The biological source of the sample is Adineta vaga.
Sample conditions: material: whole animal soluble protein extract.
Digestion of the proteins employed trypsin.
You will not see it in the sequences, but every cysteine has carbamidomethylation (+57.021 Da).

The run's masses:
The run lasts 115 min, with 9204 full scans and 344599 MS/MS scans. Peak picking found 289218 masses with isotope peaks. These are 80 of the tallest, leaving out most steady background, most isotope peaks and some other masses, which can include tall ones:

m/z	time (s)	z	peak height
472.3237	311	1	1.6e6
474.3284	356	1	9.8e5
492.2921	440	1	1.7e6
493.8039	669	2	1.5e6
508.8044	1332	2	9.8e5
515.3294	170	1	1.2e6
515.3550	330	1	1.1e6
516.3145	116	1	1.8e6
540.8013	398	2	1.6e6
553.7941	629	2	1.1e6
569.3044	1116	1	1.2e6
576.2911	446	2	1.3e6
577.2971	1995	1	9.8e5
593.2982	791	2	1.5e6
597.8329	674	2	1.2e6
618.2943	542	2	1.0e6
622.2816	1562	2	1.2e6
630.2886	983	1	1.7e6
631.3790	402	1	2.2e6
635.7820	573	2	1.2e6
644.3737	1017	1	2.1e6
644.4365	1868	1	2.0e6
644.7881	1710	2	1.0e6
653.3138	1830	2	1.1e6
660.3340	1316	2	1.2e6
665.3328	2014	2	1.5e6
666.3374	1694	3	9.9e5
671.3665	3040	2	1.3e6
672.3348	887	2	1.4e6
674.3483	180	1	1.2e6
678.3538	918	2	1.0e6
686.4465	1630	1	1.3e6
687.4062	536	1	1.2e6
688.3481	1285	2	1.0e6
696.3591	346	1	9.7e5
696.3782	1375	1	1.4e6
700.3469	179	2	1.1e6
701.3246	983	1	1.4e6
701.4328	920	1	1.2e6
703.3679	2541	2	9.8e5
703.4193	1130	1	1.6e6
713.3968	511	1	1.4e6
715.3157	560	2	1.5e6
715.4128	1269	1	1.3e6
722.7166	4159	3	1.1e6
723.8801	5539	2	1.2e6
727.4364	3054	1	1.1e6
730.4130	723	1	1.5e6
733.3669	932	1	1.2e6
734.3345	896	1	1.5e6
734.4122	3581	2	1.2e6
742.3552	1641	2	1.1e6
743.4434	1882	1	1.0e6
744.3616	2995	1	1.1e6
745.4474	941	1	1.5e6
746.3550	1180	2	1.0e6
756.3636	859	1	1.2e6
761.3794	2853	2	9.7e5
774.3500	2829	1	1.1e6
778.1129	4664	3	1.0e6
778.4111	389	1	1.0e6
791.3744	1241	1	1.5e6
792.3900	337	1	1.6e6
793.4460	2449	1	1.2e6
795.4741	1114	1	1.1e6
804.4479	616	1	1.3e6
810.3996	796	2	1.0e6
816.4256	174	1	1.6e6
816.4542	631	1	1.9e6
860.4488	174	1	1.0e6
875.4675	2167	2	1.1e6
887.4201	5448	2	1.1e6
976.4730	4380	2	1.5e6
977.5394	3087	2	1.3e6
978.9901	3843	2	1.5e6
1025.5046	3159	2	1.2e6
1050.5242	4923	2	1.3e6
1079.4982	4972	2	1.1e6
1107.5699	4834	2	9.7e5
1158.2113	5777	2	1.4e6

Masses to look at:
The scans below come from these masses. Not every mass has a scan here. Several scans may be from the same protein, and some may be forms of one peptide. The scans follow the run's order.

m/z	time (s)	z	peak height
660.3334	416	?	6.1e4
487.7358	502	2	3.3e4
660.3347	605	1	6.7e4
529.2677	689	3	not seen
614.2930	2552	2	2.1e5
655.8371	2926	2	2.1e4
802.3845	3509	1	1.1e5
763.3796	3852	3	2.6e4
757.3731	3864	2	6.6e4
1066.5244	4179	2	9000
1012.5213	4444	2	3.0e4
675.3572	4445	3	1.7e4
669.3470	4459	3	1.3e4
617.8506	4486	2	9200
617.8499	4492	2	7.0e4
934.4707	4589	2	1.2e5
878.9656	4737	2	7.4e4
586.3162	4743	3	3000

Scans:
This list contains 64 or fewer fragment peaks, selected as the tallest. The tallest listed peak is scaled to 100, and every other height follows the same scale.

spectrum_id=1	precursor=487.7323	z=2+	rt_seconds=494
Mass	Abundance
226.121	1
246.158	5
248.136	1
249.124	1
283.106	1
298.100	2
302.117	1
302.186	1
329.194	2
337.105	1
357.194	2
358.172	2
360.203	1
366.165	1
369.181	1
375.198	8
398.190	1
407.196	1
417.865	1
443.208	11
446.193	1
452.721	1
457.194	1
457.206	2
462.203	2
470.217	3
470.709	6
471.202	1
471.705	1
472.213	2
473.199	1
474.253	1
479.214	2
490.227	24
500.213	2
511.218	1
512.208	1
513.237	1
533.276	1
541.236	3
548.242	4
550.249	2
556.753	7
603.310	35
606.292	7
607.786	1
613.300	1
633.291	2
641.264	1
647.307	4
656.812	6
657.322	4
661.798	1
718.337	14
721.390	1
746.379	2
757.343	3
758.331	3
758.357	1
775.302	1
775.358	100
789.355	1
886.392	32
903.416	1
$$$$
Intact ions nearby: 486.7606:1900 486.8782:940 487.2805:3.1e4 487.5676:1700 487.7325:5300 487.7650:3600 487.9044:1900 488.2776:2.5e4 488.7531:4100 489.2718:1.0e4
ID: AQGDLEDAR, 80%; or AQGDLDEAR, 20%
Source protein: Paramyosin (XAT740_LOCUS16153, A0A814L4G3, Adineta ricciae), if the peptide is right
Identified fragments (top candidate):
775.358: y7
603.310: y5
886.392: y8-NH3
490.227: y4
718.337: y6
443.208: y8-H2O^2+
246.158: y2
758.331: y7-NH3
757.343: y7-H2O
472.213: y4-H2O
479.214: p-NH3^2+
903.416: y8
473.199: y4-NH3

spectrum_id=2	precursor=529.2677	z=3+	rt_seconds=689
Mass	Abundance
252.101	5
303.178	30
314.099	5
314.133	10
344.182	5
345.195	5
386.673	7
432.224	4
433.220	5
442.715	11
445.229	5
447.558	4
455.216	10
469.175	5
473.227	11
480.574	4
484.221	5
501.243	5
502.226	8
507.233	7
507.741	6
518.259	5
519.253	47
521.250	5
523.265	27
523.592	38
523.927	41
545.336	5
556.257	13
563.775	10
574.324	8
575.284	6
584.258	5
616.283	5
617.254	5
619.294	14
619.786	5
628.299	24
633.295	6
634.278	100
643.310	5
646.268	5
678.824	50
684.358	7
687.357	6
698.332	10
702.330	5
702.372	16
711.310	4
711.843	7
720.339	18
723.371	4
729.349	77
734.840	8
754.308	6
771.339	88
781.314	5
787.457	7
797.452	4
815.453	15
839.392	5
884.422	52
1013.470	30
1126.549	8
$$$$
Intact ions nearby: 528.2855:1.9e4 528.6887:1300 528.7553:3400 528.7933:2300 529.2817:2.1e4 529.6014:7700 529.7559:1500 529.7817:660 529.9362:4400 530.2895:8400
ID: KTTELELHDSEQR, 99%
Source protein: Paramyosin (XAT740_LOCUS16153, A0A814L4G3, Adineta ricciae)
Identified fragments:
634.278: y5
771.339: y6
729.349: y12^2+
884.422: y7
678.824: y11^2+
519.253: y4
523.927: p-NH3^3+ isotope
523.592: p-NH3^3+
303.178: y2
1013.470: y8
523.265: p-H2O^3+
628.299: y10^2+
720.339: y12-H2O^2+
702.372: b6
815.453: b7
619.294: y10-H2O^2+
442.715: y7^2+
473.227: int TELE
563.775: y9^2+
502.226: y4-NH3
1126.549: y9
684.358: b6-H2O
787.457: a7
507.233: y8^2+
754.308: y6-NH3
445.229: int TTEL
619.786: y10-NH3^2+
501.243: y4-H2O
617.254: y5-NH3
344.182: int TEL
432.224: y3

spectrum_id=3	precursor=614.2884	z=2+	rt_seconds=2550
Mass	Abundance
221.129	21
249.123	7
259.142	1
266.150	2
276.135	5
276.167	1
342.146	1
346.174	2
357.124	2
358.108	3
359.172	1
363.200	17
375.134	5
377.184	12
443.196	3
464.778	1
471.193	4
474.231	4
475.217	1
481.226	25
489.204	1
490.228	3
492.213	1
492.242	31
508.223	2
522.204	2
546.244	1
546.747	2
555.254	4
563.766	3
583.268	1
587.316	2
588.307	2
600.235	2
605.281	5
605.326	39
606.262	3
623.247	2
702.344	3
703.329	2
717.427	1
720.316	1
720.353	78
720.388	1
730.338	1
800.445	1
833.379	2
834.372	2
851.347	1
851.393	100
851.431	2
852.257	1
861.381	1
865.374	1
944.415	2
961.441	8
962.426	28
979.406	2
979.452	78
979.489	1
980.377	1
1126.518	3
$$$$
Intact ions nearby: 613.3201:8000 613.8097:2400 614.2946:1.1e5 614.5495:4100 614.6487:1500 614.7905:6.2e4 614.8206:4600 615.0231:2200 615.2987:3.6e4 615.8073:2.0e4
ID: TFQMDLESTR, 99%
Source protein: Paramyosin (XAT740_LOCUS16153, A0A814L4G3, Adineta ricciae)
Identified fragments:
851.393: y7
720.353: y6
979.452: y8
605.326: y5
492.242: y4
962.426: y8-NH3
481.226: y8-H2O^2+
221.129: a2
363.200: y3
377.184: b3
961.441: y8-H2O
249.123: b2
605.281: p-H2O^2+
375.134: int QMD
276.135: int FQ
474.231: y4-H2O
555.254: y9-NH3^2+
702.344: y6-H2O
1126.518: y9
490.228: y8^2+
563.766: y9^2+
703.329: y6-NH3
508.223: b4
588.307: y5-NH3
834.372: y7-NH3
623.247: b5
833.379: y7-H2O
522.204: int FQMD
587.316: y5-H2O
346.174: y3-NH3
276.167: y2
475.217: y4-NH3
359.172: b3-H2O
489.204: int MDLE
865.374: b7
259.142: y2-NH3

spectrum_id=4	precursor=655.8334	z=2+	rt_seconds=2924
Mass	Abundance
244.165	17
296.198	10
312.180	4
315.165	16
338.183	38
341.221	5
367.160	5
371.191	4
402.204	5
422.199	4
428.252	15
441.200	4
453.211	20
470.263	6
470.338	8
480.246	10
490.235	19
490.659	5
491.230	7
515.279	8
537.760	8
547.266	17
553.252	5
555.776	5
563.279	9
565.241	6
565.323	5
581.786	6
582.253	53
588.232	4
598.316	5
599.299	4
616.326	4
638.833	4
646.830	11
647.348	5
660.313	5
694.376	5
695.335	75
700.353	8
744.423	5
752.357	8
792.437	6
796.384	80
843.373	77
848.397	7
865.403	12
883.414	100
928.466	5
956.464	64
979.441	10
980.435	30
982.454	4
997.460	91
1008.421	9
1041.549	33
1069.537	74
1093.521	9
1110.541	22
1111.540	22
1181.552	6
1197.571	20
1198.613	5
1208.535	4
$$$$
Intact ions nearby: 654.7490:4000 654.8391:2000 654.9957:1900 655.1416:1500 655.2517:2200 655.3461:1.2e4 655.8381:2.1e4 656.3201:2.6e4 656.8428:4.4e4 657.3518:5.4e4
ID: LSLNSTIEDYR, 99%
Source protein: Paramyosin (XAT740_LOCUS16153, A0A814L4G3, Adineta ricciae)
Identified fragments:
883.414: y7
997.460: y8
796.384: y6
695.335: y5
956.464: b9-NH3
582.253: y4
338.183: y2
980.435: y8-NH3
1111.540: y9 isotope
1110.541: y9
1197.571: y10
453.211: y3
490.235: y8-H2O^2+
547.266: y9-NH3^2+
315.165: int SLN
428.252: b4
865.403: y7-H2O
646.830: p-H2O^2+
296.198: b3-H2O
979.441: y8-H2O
1093.521: y9-NH3
515.279: b5
598.316: b6-H2O
555.776: y9^2+
616.326: b6
599.299: y10^2+

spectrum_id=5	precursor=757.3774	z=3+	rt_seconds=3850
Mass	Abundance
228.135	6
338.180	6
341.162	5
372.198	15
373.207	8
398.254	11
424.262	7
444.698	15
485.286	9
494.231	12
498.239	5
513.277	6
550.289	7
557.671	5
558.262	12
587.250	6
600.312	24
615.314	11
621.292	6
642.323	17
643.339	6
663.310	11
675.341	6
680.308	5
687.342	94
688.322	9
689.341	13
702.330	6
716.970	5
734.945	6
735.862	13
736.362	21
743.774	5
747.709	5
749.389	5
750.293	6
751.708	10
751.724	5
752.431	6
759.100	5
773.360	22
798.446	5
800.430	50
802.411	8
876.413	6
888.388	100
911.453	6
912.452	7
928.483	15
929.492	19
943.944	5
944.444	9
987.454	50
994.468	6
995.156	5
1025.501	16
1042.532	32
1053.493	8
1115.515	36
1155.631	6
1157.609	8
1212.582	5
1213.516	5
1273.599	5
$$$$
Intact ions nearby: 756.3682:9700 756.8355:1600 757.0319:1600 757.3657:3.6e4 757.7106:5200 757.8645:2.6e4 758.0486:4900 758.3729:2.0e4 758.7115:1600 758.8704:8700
ID: RLQDEMDVQLNQISDLNT[-18.0106]R, 85%
Source protein: Paramyosin (XAT740_LOCUS16153, A0A814L4G3, Adineta ricciae)
Identified fragments:
888.388: b7
687.342: y6
800.430: y7
987.454: b8
1115.515: b9
1042.532: y9
600.312: y5
773.360: b6
736.362: b12^2+ isotope
642.323: b5
1025.501: y9-NH3
928.483: y8
372.198: y3
444.698: b7^2+
735.862: b12^2+
494.231: b8^2+
558.262: b9^2+
663.310: b11-NH3^2+
398.254: b3
751.708: p-NH3^3+
485.286: y4
513.277: b4
228.135: int VQ
911.453: y8-NH3
1155.631: y10
749.389: y13^2+

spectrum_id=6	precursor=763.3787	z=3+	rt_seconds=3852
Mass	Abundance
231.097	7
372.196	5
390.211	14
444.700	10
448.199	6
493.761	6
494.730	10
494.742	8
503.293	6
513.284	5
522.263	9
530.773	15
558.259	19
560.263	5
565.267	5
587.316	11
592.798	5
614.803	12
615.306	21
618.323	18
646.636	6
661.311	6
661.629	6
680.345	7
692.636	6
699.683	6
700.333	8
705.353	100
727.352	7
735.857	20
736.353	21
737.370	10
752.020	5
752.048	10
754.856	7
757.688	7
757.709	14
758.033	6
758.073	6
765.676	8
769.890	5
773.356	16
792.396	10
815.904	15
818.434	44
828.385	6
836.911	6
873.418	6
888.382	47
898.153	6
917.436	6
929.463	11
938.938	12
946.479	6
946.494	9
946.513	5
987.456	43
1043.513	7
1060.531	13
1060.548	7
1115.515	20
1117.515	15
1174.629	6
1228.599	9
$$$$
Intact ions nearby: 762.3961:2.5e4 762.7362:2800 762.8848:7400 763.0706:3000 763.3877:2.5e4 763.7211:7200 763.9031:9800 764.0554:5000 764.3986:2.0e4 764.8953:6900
Relative to scan 5, the neutral mass is about 18.00 Da heavier. The peaks in common include scan 5's b4, b6, b7, b7^2+, b8, b9, b9^2+ and b12^2+. Shifted by that mass: that scan's y3 to 390.211, y4 to 503.293, y5 to 618.323, y6 to 705.353, y7 to 818.434.
ID: RLQDEMDVQLNQISDLNTR, 99%
Source protein: Paramyosin (XAT740_LOCUS16153, A0A814L4G3, Adineta ricciae)
Identified fragments:
705.353: y6
888.382: b7
818.434: y7
987.456: b8
736.353: b12^2+ isotope
1115.515: b9
735.857: b12^2+
558.259: b9^2+
618.323: y5
773.356: b6
530.773: y9^2+
757.709: p-NH3^3+
390.211: y3
1060.531: y9
614.803: b10^2+
929.463: y8-NH3
587.316: y10^2+
444.700: b7^2+
792.396: b13^2+
946.494: y8
1228.599: b10
522.263: y9-NH3^2+
727.352: b12-NH3^2+
1043.513: y9-NH3
503.293: y4
513.284: b4
372.196: y3-H2O

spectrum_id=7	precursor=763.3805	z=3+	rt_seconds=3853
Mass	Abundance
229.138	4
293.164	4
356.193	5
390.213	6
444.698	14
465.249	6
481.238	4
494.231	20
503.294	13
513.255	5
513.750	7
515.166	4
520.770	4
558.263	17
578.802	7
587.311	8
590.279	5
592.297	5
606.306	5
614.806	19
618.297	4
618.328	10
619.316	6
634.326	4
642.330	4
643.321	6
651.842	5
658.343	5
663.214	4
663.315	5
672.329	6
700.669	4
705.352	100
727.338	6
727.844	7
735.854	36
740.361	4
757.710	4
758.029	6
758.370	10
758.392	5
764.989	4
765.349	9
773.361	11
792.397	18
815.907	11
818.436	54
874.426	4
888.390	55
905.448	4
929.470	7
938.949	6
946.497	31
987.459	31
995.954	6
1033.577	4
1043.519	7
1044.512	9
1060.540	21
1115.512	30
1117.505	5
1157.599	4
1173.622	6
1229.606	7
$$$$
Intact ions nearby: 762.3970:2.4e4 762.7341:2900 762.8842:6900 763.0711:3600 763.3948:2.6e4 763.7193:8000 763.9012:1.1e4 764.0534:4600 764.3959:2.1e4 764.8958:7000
Same precursor as scan 6 and at about the same time. The peaks in common include scan 6's y3, y4, y5, y6, y7, y8, y9 and y10^2+.
ID: RLQDEMDVQLNQISDLNTR, 99%
Source protein: Paramyosin (XAT740_LOCUS16153, A0A814L4G3, Adineta ricciae)
Identified fragments:
705.352: y6
888.390: b7
818.436: y7
735.854: b12^2+
987.459: b8
946.497: y8
1115.512: b9
1060.540: y9
494.231: b8^2+
614.806: b10^2+
792.397: b13^2+
558.263: b9^2+
444.698: b7^2+
503.294: y4
773.361: b6
618.328: y5
587.311: y10^2+
727.844: b12-NH3^2+ isotope
578.802: y10-NH3^2+
1043.519: y9-NH3
929.470: y8-NH3
390.213: y3
1173.622: y10
727.338: b12-NH3^2+
356.193: int QLN
663.315: b11-NH3^2+
758.392: y13^2+
757.710: p-NH3^3+

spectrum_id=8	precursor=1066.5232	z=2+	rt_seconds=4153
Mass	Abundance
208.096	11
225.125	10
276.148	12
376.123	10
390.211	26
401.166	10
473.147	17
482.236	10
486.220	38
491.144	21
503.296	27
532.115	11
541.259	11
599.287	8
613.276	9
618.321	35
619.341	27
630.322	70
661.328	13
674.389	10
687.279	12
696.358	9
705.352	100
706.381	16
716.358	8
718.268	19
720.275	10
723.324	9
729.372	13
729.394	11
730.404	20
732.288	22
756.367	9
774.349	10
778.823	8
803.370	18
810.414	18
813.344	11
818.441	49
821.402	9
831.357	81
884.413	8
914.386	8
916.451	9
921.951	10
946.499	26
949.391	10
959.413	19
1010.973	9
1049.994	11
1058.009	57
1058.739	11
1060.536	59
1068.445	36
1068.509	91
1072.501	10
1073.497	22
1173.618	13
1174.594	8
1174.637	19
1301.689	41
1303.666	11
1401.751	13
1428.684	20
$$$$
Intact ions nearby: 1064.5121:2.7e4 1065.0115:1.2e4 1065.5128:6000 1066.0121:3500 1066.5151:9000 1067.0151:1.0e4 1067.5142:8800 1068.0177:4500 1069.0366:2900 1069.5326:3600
Compared with scan 6, the neutral mass is about 156.08 Da lighter. The peaks in common include that scan's y3, y4, y5, y6, y7, y8 and y9. Shifted by that mass: that scan's b7 to 732.288 (b6 here), b8 to 831.357 (b7 here), b9 to 959.413 (b8 here), b10 to 1072.501 (b9 here).
ID: LQDEMDVQLNQISDLNTR, 99%
Source protein: Paramyosin (XAT740_LOCUS16153, A0A814L4G3, Adineta ricciae)
Identified fragments:
705.352: y6
831.357: b7
1060.536: y9
1058.009: p-NH3^2+
818.441: y7
1301.689: y11
486.220: b4
618.321: y5
503.296: y4
390.211: y3
946.499: y8
732.288: b6
491.144: int DEMD
959.413: b8
1173.618: y10
813.344: b7-H2O
225.125: b2-NH3
1072.501: b9

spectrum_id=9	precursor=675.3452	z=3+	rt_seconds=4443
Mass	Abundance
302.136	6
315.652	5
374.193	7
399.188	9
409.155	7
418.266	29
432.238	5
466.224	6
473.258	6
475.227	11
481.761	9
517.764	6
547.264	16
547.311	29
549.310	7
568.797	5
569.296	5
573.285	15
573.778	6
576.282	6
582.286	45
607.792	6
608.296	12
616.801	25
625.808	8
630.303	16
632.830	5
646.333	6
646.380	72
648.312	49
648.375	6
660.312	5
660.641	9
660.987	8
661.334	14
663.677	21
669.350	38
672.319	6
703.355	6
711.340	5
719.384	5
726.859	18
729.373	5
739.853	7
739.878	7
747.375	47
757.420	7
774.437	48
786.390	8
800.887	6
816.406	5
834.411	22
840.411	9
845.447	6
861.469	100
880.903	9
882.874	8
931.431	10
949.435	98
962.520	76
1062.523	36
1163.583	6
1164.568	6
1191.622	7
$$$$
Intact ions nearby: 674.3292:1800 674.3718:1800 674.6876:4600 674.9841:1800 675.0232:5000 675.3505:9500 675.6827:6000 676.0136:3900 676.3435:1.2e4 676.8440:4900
ID: RFQDTVSDLTSQVEALSK, 99%
Source protein: Paramyosin (XAT740_LOCUS16153, A0A814L4G3, Adineta ricciae)
Identified fragments:
861.469: y8
949.435: b8
962.520: y9
646.380: y6
648.312: b5
774.437: y7
747.375: b6
582.286: b10^2+
669.350: p-H2O^3+
1062.523: b9
547.311: y5
418.266: y4
616.801: b11-H2O^2+
834.411: b7
547.264: b4
630.303: b5-H2O
573.285: b10-H2O^2+
475.227: b8^2+
931.431: b8-H2O
481.761: y9^2+
625.808: b11^2+
374.193: b6^2+
757.420: y7-NH3
466.224: b8-H2O^2+
1163.583: b10
573.778: b10-NH3^2+
302.136: int VSD
432.238: b3
729.373: b6-H2O
315.652: b5-H2O^2+
816.406: b7-H2O
719.384: a6

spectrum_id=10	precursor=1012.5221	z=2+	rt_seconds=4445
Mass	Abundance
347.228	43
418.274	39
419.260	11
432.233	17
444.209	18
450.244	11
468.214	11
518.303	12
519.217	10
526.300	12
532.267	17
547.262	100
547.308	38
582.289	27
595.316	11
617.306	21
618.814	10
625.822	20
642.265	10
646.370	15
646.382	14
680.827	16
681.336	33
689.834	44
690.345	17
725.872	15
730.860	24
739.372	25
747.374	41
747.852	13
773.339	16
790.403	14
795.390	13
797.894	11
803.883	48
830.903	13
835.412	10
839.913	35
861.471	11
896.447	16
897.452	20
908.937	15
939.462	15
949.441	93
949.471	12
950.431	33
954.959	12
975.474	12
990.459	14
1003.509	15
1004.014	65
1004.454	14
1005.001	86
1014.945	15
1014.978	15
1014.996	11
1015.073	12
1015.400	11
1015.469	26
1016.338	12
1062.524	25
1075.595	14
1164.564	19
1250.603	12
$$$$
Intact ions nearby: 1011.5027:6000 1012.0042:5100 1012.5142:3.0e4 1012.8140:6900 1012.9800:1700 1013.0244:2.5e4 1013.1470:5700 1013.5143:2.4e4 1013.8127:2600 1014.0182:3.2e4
The same neutral mass as scan 9, in a different charge state and at about the same time. Recurring here: scan 9's b6, b8, b9, b10^2+, y4, y5, y6 and y8.
ID: RFQDTVSDLTSQVEALSK, 99%
Source protein: Paramyosin (XAT740_LOCUS16153, A0A814L4G3, Adineta ricciae)
Identified fragments:
547.262: b4
949.441: b8
1004.014: p-NH3^2+
803.883: b14^2+
689.834: b12^2+
347.228: y3
747.374: b6
418.274: y4
547.308: y5
582.289: b10^2+
1062.524: b9
739.372: b13^2+
730.860: b13-NH3^2+
444.209: int QDTV
432.233: b3
680.827: b12-H2O^2+
1003.509: p-H2O^2+
939.462: b17^2+
646.382: y6
1075.595: y10
830.903: b15-NH3^2+
795.390: b14-NH3^2+
1250.603: b11
861.471: y8

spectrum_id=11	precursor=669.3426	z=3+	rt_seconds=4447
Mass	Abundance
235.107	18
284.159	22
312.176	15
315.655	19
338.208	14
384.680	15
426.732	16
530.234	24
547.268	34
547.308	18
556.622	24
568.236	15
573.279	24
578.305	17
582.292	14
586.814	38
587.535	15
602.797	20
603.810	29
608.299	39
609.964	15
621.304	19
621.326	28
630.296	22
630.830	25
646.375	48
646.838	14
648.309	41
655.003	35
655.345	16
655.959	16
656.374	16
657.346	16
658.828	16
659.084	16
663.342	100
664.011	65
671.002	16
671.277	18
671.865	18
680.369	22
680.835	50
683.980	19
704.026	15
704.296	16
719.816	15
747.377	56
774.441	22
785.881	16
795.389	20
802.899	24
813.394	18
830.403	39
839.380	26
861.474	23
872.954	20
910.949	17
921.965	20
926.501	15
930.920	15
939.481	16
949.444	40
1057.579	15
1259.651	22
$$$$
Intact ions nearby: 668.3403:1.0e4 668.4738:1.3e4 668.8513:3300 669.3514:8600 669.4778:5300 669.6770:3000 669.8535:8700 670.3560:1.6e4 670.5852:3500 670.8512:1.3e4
Compared with scan 9, this peptide measures about 18.01 Da lighter. The peaks in common include scan 9's b4, b5, b6, b8, y5, y6, y7 and y8. Moved by the same mass, divided by the ion's charge: that scan's b10^2+ to 573.279.
ID: RFQDTVSDLT[-18.0106]SQVEALSK, 85%
Source protein: Paramyosin (XAT740_LOCUS16153, A0A814L4G3, Adineta ricciae)
Identified fragments:
663.342: p-H2O^3+
747.377: b6
680.835: b12^2+
646.375: y6
648.309: b5
949.444: b8
830.403: b15^2+
586.814: y11^2+
547.268: b4
621.326: y12-H2O^2+
530.234: b4-NH3
573.279: b10^2+
861.474: y8
774.441: y7
284.159: int LT[-18.0106]S
630.296: b5-H2O
1259.651: y12
921.965: b17-NH3^2+
315.655: b5-H2O^2+
547.308: y5
578.305: y11-NH3^2+
785.881: b14-H2O^2+
926.501: y9-H2O
1057.579: y10

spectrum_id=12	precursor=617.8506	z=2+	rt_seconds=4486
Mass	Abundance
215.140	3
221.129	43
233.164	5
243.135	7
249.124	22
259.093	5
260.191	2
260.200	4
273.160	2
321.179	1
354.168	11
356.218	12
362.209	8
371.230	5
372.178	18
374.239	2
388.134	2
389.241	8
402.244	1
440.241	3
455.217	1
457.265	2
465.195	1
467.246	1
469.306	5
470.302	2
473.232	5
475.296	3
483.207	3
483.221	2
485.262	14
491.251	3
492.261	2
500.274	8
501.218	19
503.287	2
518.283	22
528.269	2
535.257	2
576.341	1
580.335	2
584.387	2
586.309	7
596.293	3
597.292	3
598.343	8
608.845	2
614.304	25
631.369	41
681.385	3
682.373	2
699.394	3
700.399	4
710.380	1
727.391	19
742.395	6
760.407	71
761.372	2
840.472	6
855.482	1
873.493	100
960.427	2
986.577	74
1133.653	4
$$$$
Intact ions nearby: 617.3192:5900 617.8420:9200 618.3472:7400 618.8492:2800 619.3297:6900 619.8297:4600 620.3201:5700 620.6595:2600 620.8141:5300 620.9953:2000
ID: TFILEIEELK, 99%
Source protein: Paramyosin (XAT740_LOCUS16153, A0A814L4G3, Adineta ricciae)
Identified fragments:
873.493: y7
986.577: y8
760.407: y6
221.129: a2
631.369: y5
249.124: b2
518.283: y4
501.218: int EIEE
372.178: int EIE
485.262: int LEIE
356.218: int ILE
354.168: int EIE-H2O
500.274: y4-H2O
389.241: y3
362.209: b3
243.135: int LE
742.395: y6-H2O
259.093: int EE
469.306: int ILEI
371.230: y3-H2O
260.200: y2
1133.653: y9
215.140: int LE-CO
475.296: b4
608.845: p-H2O^2+
503.287: int FILE
855.482: y7-H2O

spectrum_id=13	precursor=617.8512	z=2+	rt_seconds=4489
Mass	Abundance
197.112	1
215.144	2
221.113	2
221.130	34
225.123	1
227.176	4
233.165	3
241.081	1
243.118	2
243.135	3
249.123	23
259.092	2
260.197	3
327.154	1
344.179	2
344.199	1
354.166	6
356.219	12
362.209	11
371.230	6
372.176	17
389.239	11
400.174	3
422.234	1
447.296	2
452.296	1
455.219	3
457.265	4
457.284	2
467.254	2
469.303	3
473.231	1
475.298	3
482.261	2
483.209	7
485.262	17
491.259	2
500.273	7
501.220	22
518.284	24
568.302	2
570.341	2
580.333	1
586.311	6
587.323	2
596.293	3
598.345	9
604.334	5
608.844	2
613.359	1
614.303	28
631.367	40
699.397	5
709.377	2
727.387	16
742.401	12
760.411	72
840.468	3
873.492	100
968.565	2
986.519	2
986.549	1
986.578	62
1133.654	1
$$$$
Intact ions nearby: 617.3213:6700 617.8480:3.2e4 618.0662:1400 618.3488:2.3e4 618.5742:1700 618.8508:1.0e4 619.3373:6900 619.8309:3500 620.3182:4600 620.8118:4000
Same precursor as scan 12 and at about the same time. Recurring here: that scan's y2, y3, y4, y5, y6, y7, y8 and y9.
ID: TFILEIEELK, 99%
Source protein: Paramyosin (XAT740_LOCUS16153, A0A814L4G3, Adineta ricciae)
Identified fragments:
873.492: y7
760.411: y6
986.578: y8
631.367: y5
221.130: a2
518.284: y4
249.123: b2
501.220: int EIEE
485.262: int LEIE
372.176: int EIE
742.401: y6-H2O
356.219: int ILE
389.239: y3
362.209: b3
500.273: y4-H2O
371.230: y3-H2O
354.166: int EIE-H2O
604.334: b5
227.176: int IL
260.197: y2
243.135: int LE
469.303: int ILEI
475.298: b4
457.284: b4-H2O
608.844: p-H2O^2+
968.565: y8-H2O
447.296: a4
259.092: int EE
1133.654: y9
613.359: y5-H2O
241.081: int EE-H2O
344.199: b3-H2O
225.123: int LE-H2O

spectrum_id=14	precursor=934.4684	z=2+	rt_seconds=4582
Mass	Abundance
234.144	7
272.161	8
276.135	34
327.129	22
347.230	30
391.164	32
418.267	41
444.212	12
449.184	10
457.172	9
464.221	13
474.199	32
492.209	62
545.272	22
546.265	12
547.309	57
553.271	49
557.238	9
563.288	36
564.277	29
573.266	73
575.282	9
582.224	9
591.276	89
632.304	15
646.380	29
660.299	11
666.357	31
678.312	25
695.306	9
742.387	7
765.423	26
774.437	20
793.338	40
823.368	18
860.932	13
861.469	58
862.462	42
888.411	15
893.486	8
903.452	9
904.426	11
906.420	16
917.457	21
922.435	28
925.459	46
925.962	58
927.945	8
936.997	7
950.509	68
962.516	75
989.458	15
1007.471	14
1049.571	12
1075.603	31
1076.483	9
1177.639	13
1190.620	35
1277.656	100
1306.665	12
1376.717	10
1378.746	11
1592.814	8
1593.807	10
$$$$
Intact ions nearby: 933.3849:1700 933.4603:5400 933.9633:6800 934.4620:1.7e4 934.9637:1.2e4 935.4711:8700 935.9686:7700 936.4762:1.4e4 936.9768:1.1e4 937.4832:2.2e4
Against scan 9, the neutral mass is about 156.09 Da lighter. The peaks in common include that scan's y4, y5, y6, y7, y8 and y9. Shifted by that mass: scan 9's b4 to 391.164 (b3 here), b5 to 492.209 (b4 here), b6 to 591.276 (b5 here), b7 to 678.312 (b6 here), b8 to 793.338 (b7 here).
ID: FQDTVSDLTSQVEALSK, 99%
Source protein: Paramyosin (XAT740_LOCUS16153, A0A814L4G3, Adineta ricciae)
Identified fragments:
1277.656: y12
591.276: b5
962.516: y9
573.266: b5-H2O
492.209: b4
925.962: p-NH3^2+
861.469: y8
547.309: y5
925.459: p-H2O^2+
418.267: y4
793.338: b7
563.288: a5
1190.620: y11
276.135: b2
391.164: b3
474.199: b4-H2O
1075.603: y10
347.230: y3
646.380: y6
678.312: b6
774.437: y7
906.420: b8
888.411: b8-H2O
989.458: b9-H2O
1007.471: b9
860.932: y16^2+
444.212: int QDTV
660.299: b6-H2O
1593.807: y15 isotope
1376.717: y13
1076.483: b10-H2O
1592.814: y15
272.161: int ALS
234.144: y2

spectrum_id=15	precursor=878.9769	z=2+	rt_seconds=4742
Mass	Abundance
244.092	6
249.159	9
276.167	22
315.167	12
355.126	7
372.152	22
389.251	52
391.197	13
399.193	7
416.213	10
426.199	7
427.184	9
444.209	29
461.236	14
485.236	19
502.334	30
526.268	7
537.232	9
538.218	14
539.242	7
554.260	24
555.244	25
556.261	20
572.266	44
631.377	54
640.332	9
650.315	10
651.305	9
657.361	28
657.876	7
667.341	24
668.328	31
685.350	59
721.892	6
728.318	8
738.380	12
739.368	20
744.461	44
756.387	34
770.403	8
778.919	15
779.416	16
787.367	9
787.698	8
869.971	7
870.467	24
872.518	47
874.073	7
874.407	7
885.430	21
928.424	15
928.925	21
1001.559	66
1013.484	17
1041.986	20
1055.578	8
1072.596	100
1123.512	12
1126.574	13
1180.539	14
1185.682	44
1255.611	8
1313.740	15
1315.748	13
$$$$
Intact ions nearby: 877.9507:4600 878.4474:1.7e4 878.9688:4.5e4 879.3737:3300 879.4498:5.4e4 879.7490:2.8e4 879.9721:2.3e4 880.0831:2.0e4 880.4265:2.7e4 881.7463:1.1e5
ID: SLNEQLAEQIEIITR, 99%
Source protein: Paramyosin (XAT740_LOCUS16153, A0A814L4G3, Adineta ricciae)
Identified fragments:
1072.596: y9
1001.559: y8
685.350: b6
631.377: y5
389.251: y3
872.518: y7
1185.682: y10
744.461: y6
572.266: b5
756.387: b7
668.328: b6-NH3
502.334: y4
444.209: b4
555.244: b5-NH3
667.341: b6-H2O
870.467: p-NH3^2+
554.260: b5-H2O
372.152: int NEQ
276.167: y2
885.430: b8
739.368: b7-NH3
485.236: int LNEQ
1013.484: b9
779.416: y13^2+ isotope
1313.740: y11
778.919: y13^2+
1126.574: b10
738.380: b7-H2O
315.167: b3
416.213: a4
427.184: b4-NH3
1255.611: b11
770.403: y13-NH3^2+
1055.578: y9-NH3
869.971: p-H2O^2+
426.199: b4-H2O
244.092: int NE
721.892: y12^2+

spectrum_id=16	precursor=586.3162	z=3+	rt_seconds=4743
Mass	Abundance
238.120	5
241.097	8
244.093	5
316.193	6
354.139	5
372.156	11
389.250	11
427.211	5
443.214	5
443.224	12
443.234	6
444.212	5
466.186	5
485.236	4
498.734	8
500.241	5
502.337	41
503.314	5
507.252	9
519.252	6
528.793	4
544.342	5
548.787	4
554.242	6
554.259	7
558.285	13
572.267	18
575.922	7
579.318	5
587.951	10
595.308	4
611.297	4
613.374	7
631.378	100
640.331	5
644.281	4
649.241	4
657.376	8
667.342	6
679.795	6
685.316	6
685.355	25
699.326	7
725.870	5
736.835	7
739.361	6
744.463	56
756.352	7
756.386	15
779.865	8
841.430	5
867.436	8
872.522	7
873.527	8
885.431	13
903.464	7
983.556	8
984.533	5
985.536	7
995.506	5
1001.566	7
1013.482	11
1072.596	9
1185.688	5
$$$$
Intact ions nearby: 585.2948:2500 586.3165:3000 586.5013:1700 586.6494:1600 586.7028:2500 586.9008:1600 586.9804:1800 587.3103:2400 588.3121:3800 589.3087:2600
The same neutral mass as scan 15, at another charge and at about the same time. The peaks in common include scan 15's y3, y4, y5, y6, y7, y8, y9 and y10.
ID: SLNEQLAEQIEIITR, 99%
Source protein: Paramyosin (XAT740_LOCUS16153, A0A814L4G3, Adineta ricciae)
Identified fragments:
631.378: y5
744.463: y6
502.337: y4
685.355: b6
572.267: b5
756.386: b7
885.431: b8
389.250: y3
1013.482: b9
1072.596: y9
873.527: y7 isotope
983.556: y8-H2O
657.376: y11^2+
554.259: b5-H2O
872.522: y7
613.374: y5-H2O
1001.566: y8
316.193: y5^2+
667.342: b6-H2O
739.361: b7-NH3
984.533: y8-NH3
1185.688: y10
444.212: b4
244.093: int NE
485.236: int LNEQ

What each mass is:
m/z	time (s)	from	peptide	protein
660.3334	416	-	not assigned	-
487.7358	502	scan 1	AQGDLEDAR (uncertain)	Paramyosin (A0A814L4G3), if the peptide is right
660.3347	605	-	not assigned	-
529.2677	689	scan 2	KTTELELHDSEQR	Paramyosin (A0A814L4G3)
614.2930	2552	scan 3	TFQMDLESTR	Paramyosin (A0A814L4G3)
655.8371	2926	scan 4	LSLNSTIEDYR	Paramyosin (A0A814L4G3)
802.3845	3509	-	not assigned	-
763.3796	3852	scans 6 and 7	RLQDEMDVQLNQISDLNTR	Paramyosin (A0A814L4G3)
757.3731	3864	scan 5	RLQDEMDVQLNQISDLNT[-18.0106]R	Paramyosin (A0A814L4G3)
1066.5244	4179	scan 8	LQDEMDVQLNQISDLNTR	Paramyosin (A0A814L4G3)
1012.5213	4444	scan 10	RFQDTVSDLTSQVEALSK	Paramyosin (A0A814L4G3)
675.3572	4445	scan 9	RFQDTVSDLTSQVEALSK	Paramyosin (A0A814L4G3)
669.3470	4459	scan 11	RFQDTVSDLT[-18.0106]SQVEALSK	Paramyosin (A0A814L4G3)
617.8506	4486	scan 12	TFILEIEELK	Paramyosin (A0A814L4G3)
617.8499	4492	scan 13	TFILEIEELK	Paramyosin (A0A814L4G3)
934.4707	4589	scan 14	FQDTVSDLTSQVEALSK	Paramyosin (A0A814L4G3)
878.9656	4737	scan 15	SLNEQLAEQIEIITR	Paramyosin (A0A814L4G3)
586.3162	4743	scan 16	SLNEQLAEQIEIITR	Paramyosin (A0A814L4G3)

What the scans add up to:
- Scans 2, 3, 4, 5, 6, 7, 8, 9, 10, 11, 12, 13, 14, 15 and 16: 9 peptides of Paramyosin (XAT740_LOCUS16153, A0A814L4G3, Adineta ricciae). These scans cover residues 90-107, 118-127, 230-239, 381-395, 399-417, 433-443 and 596-608 of its 826 residues. Scan 1 may belong here too.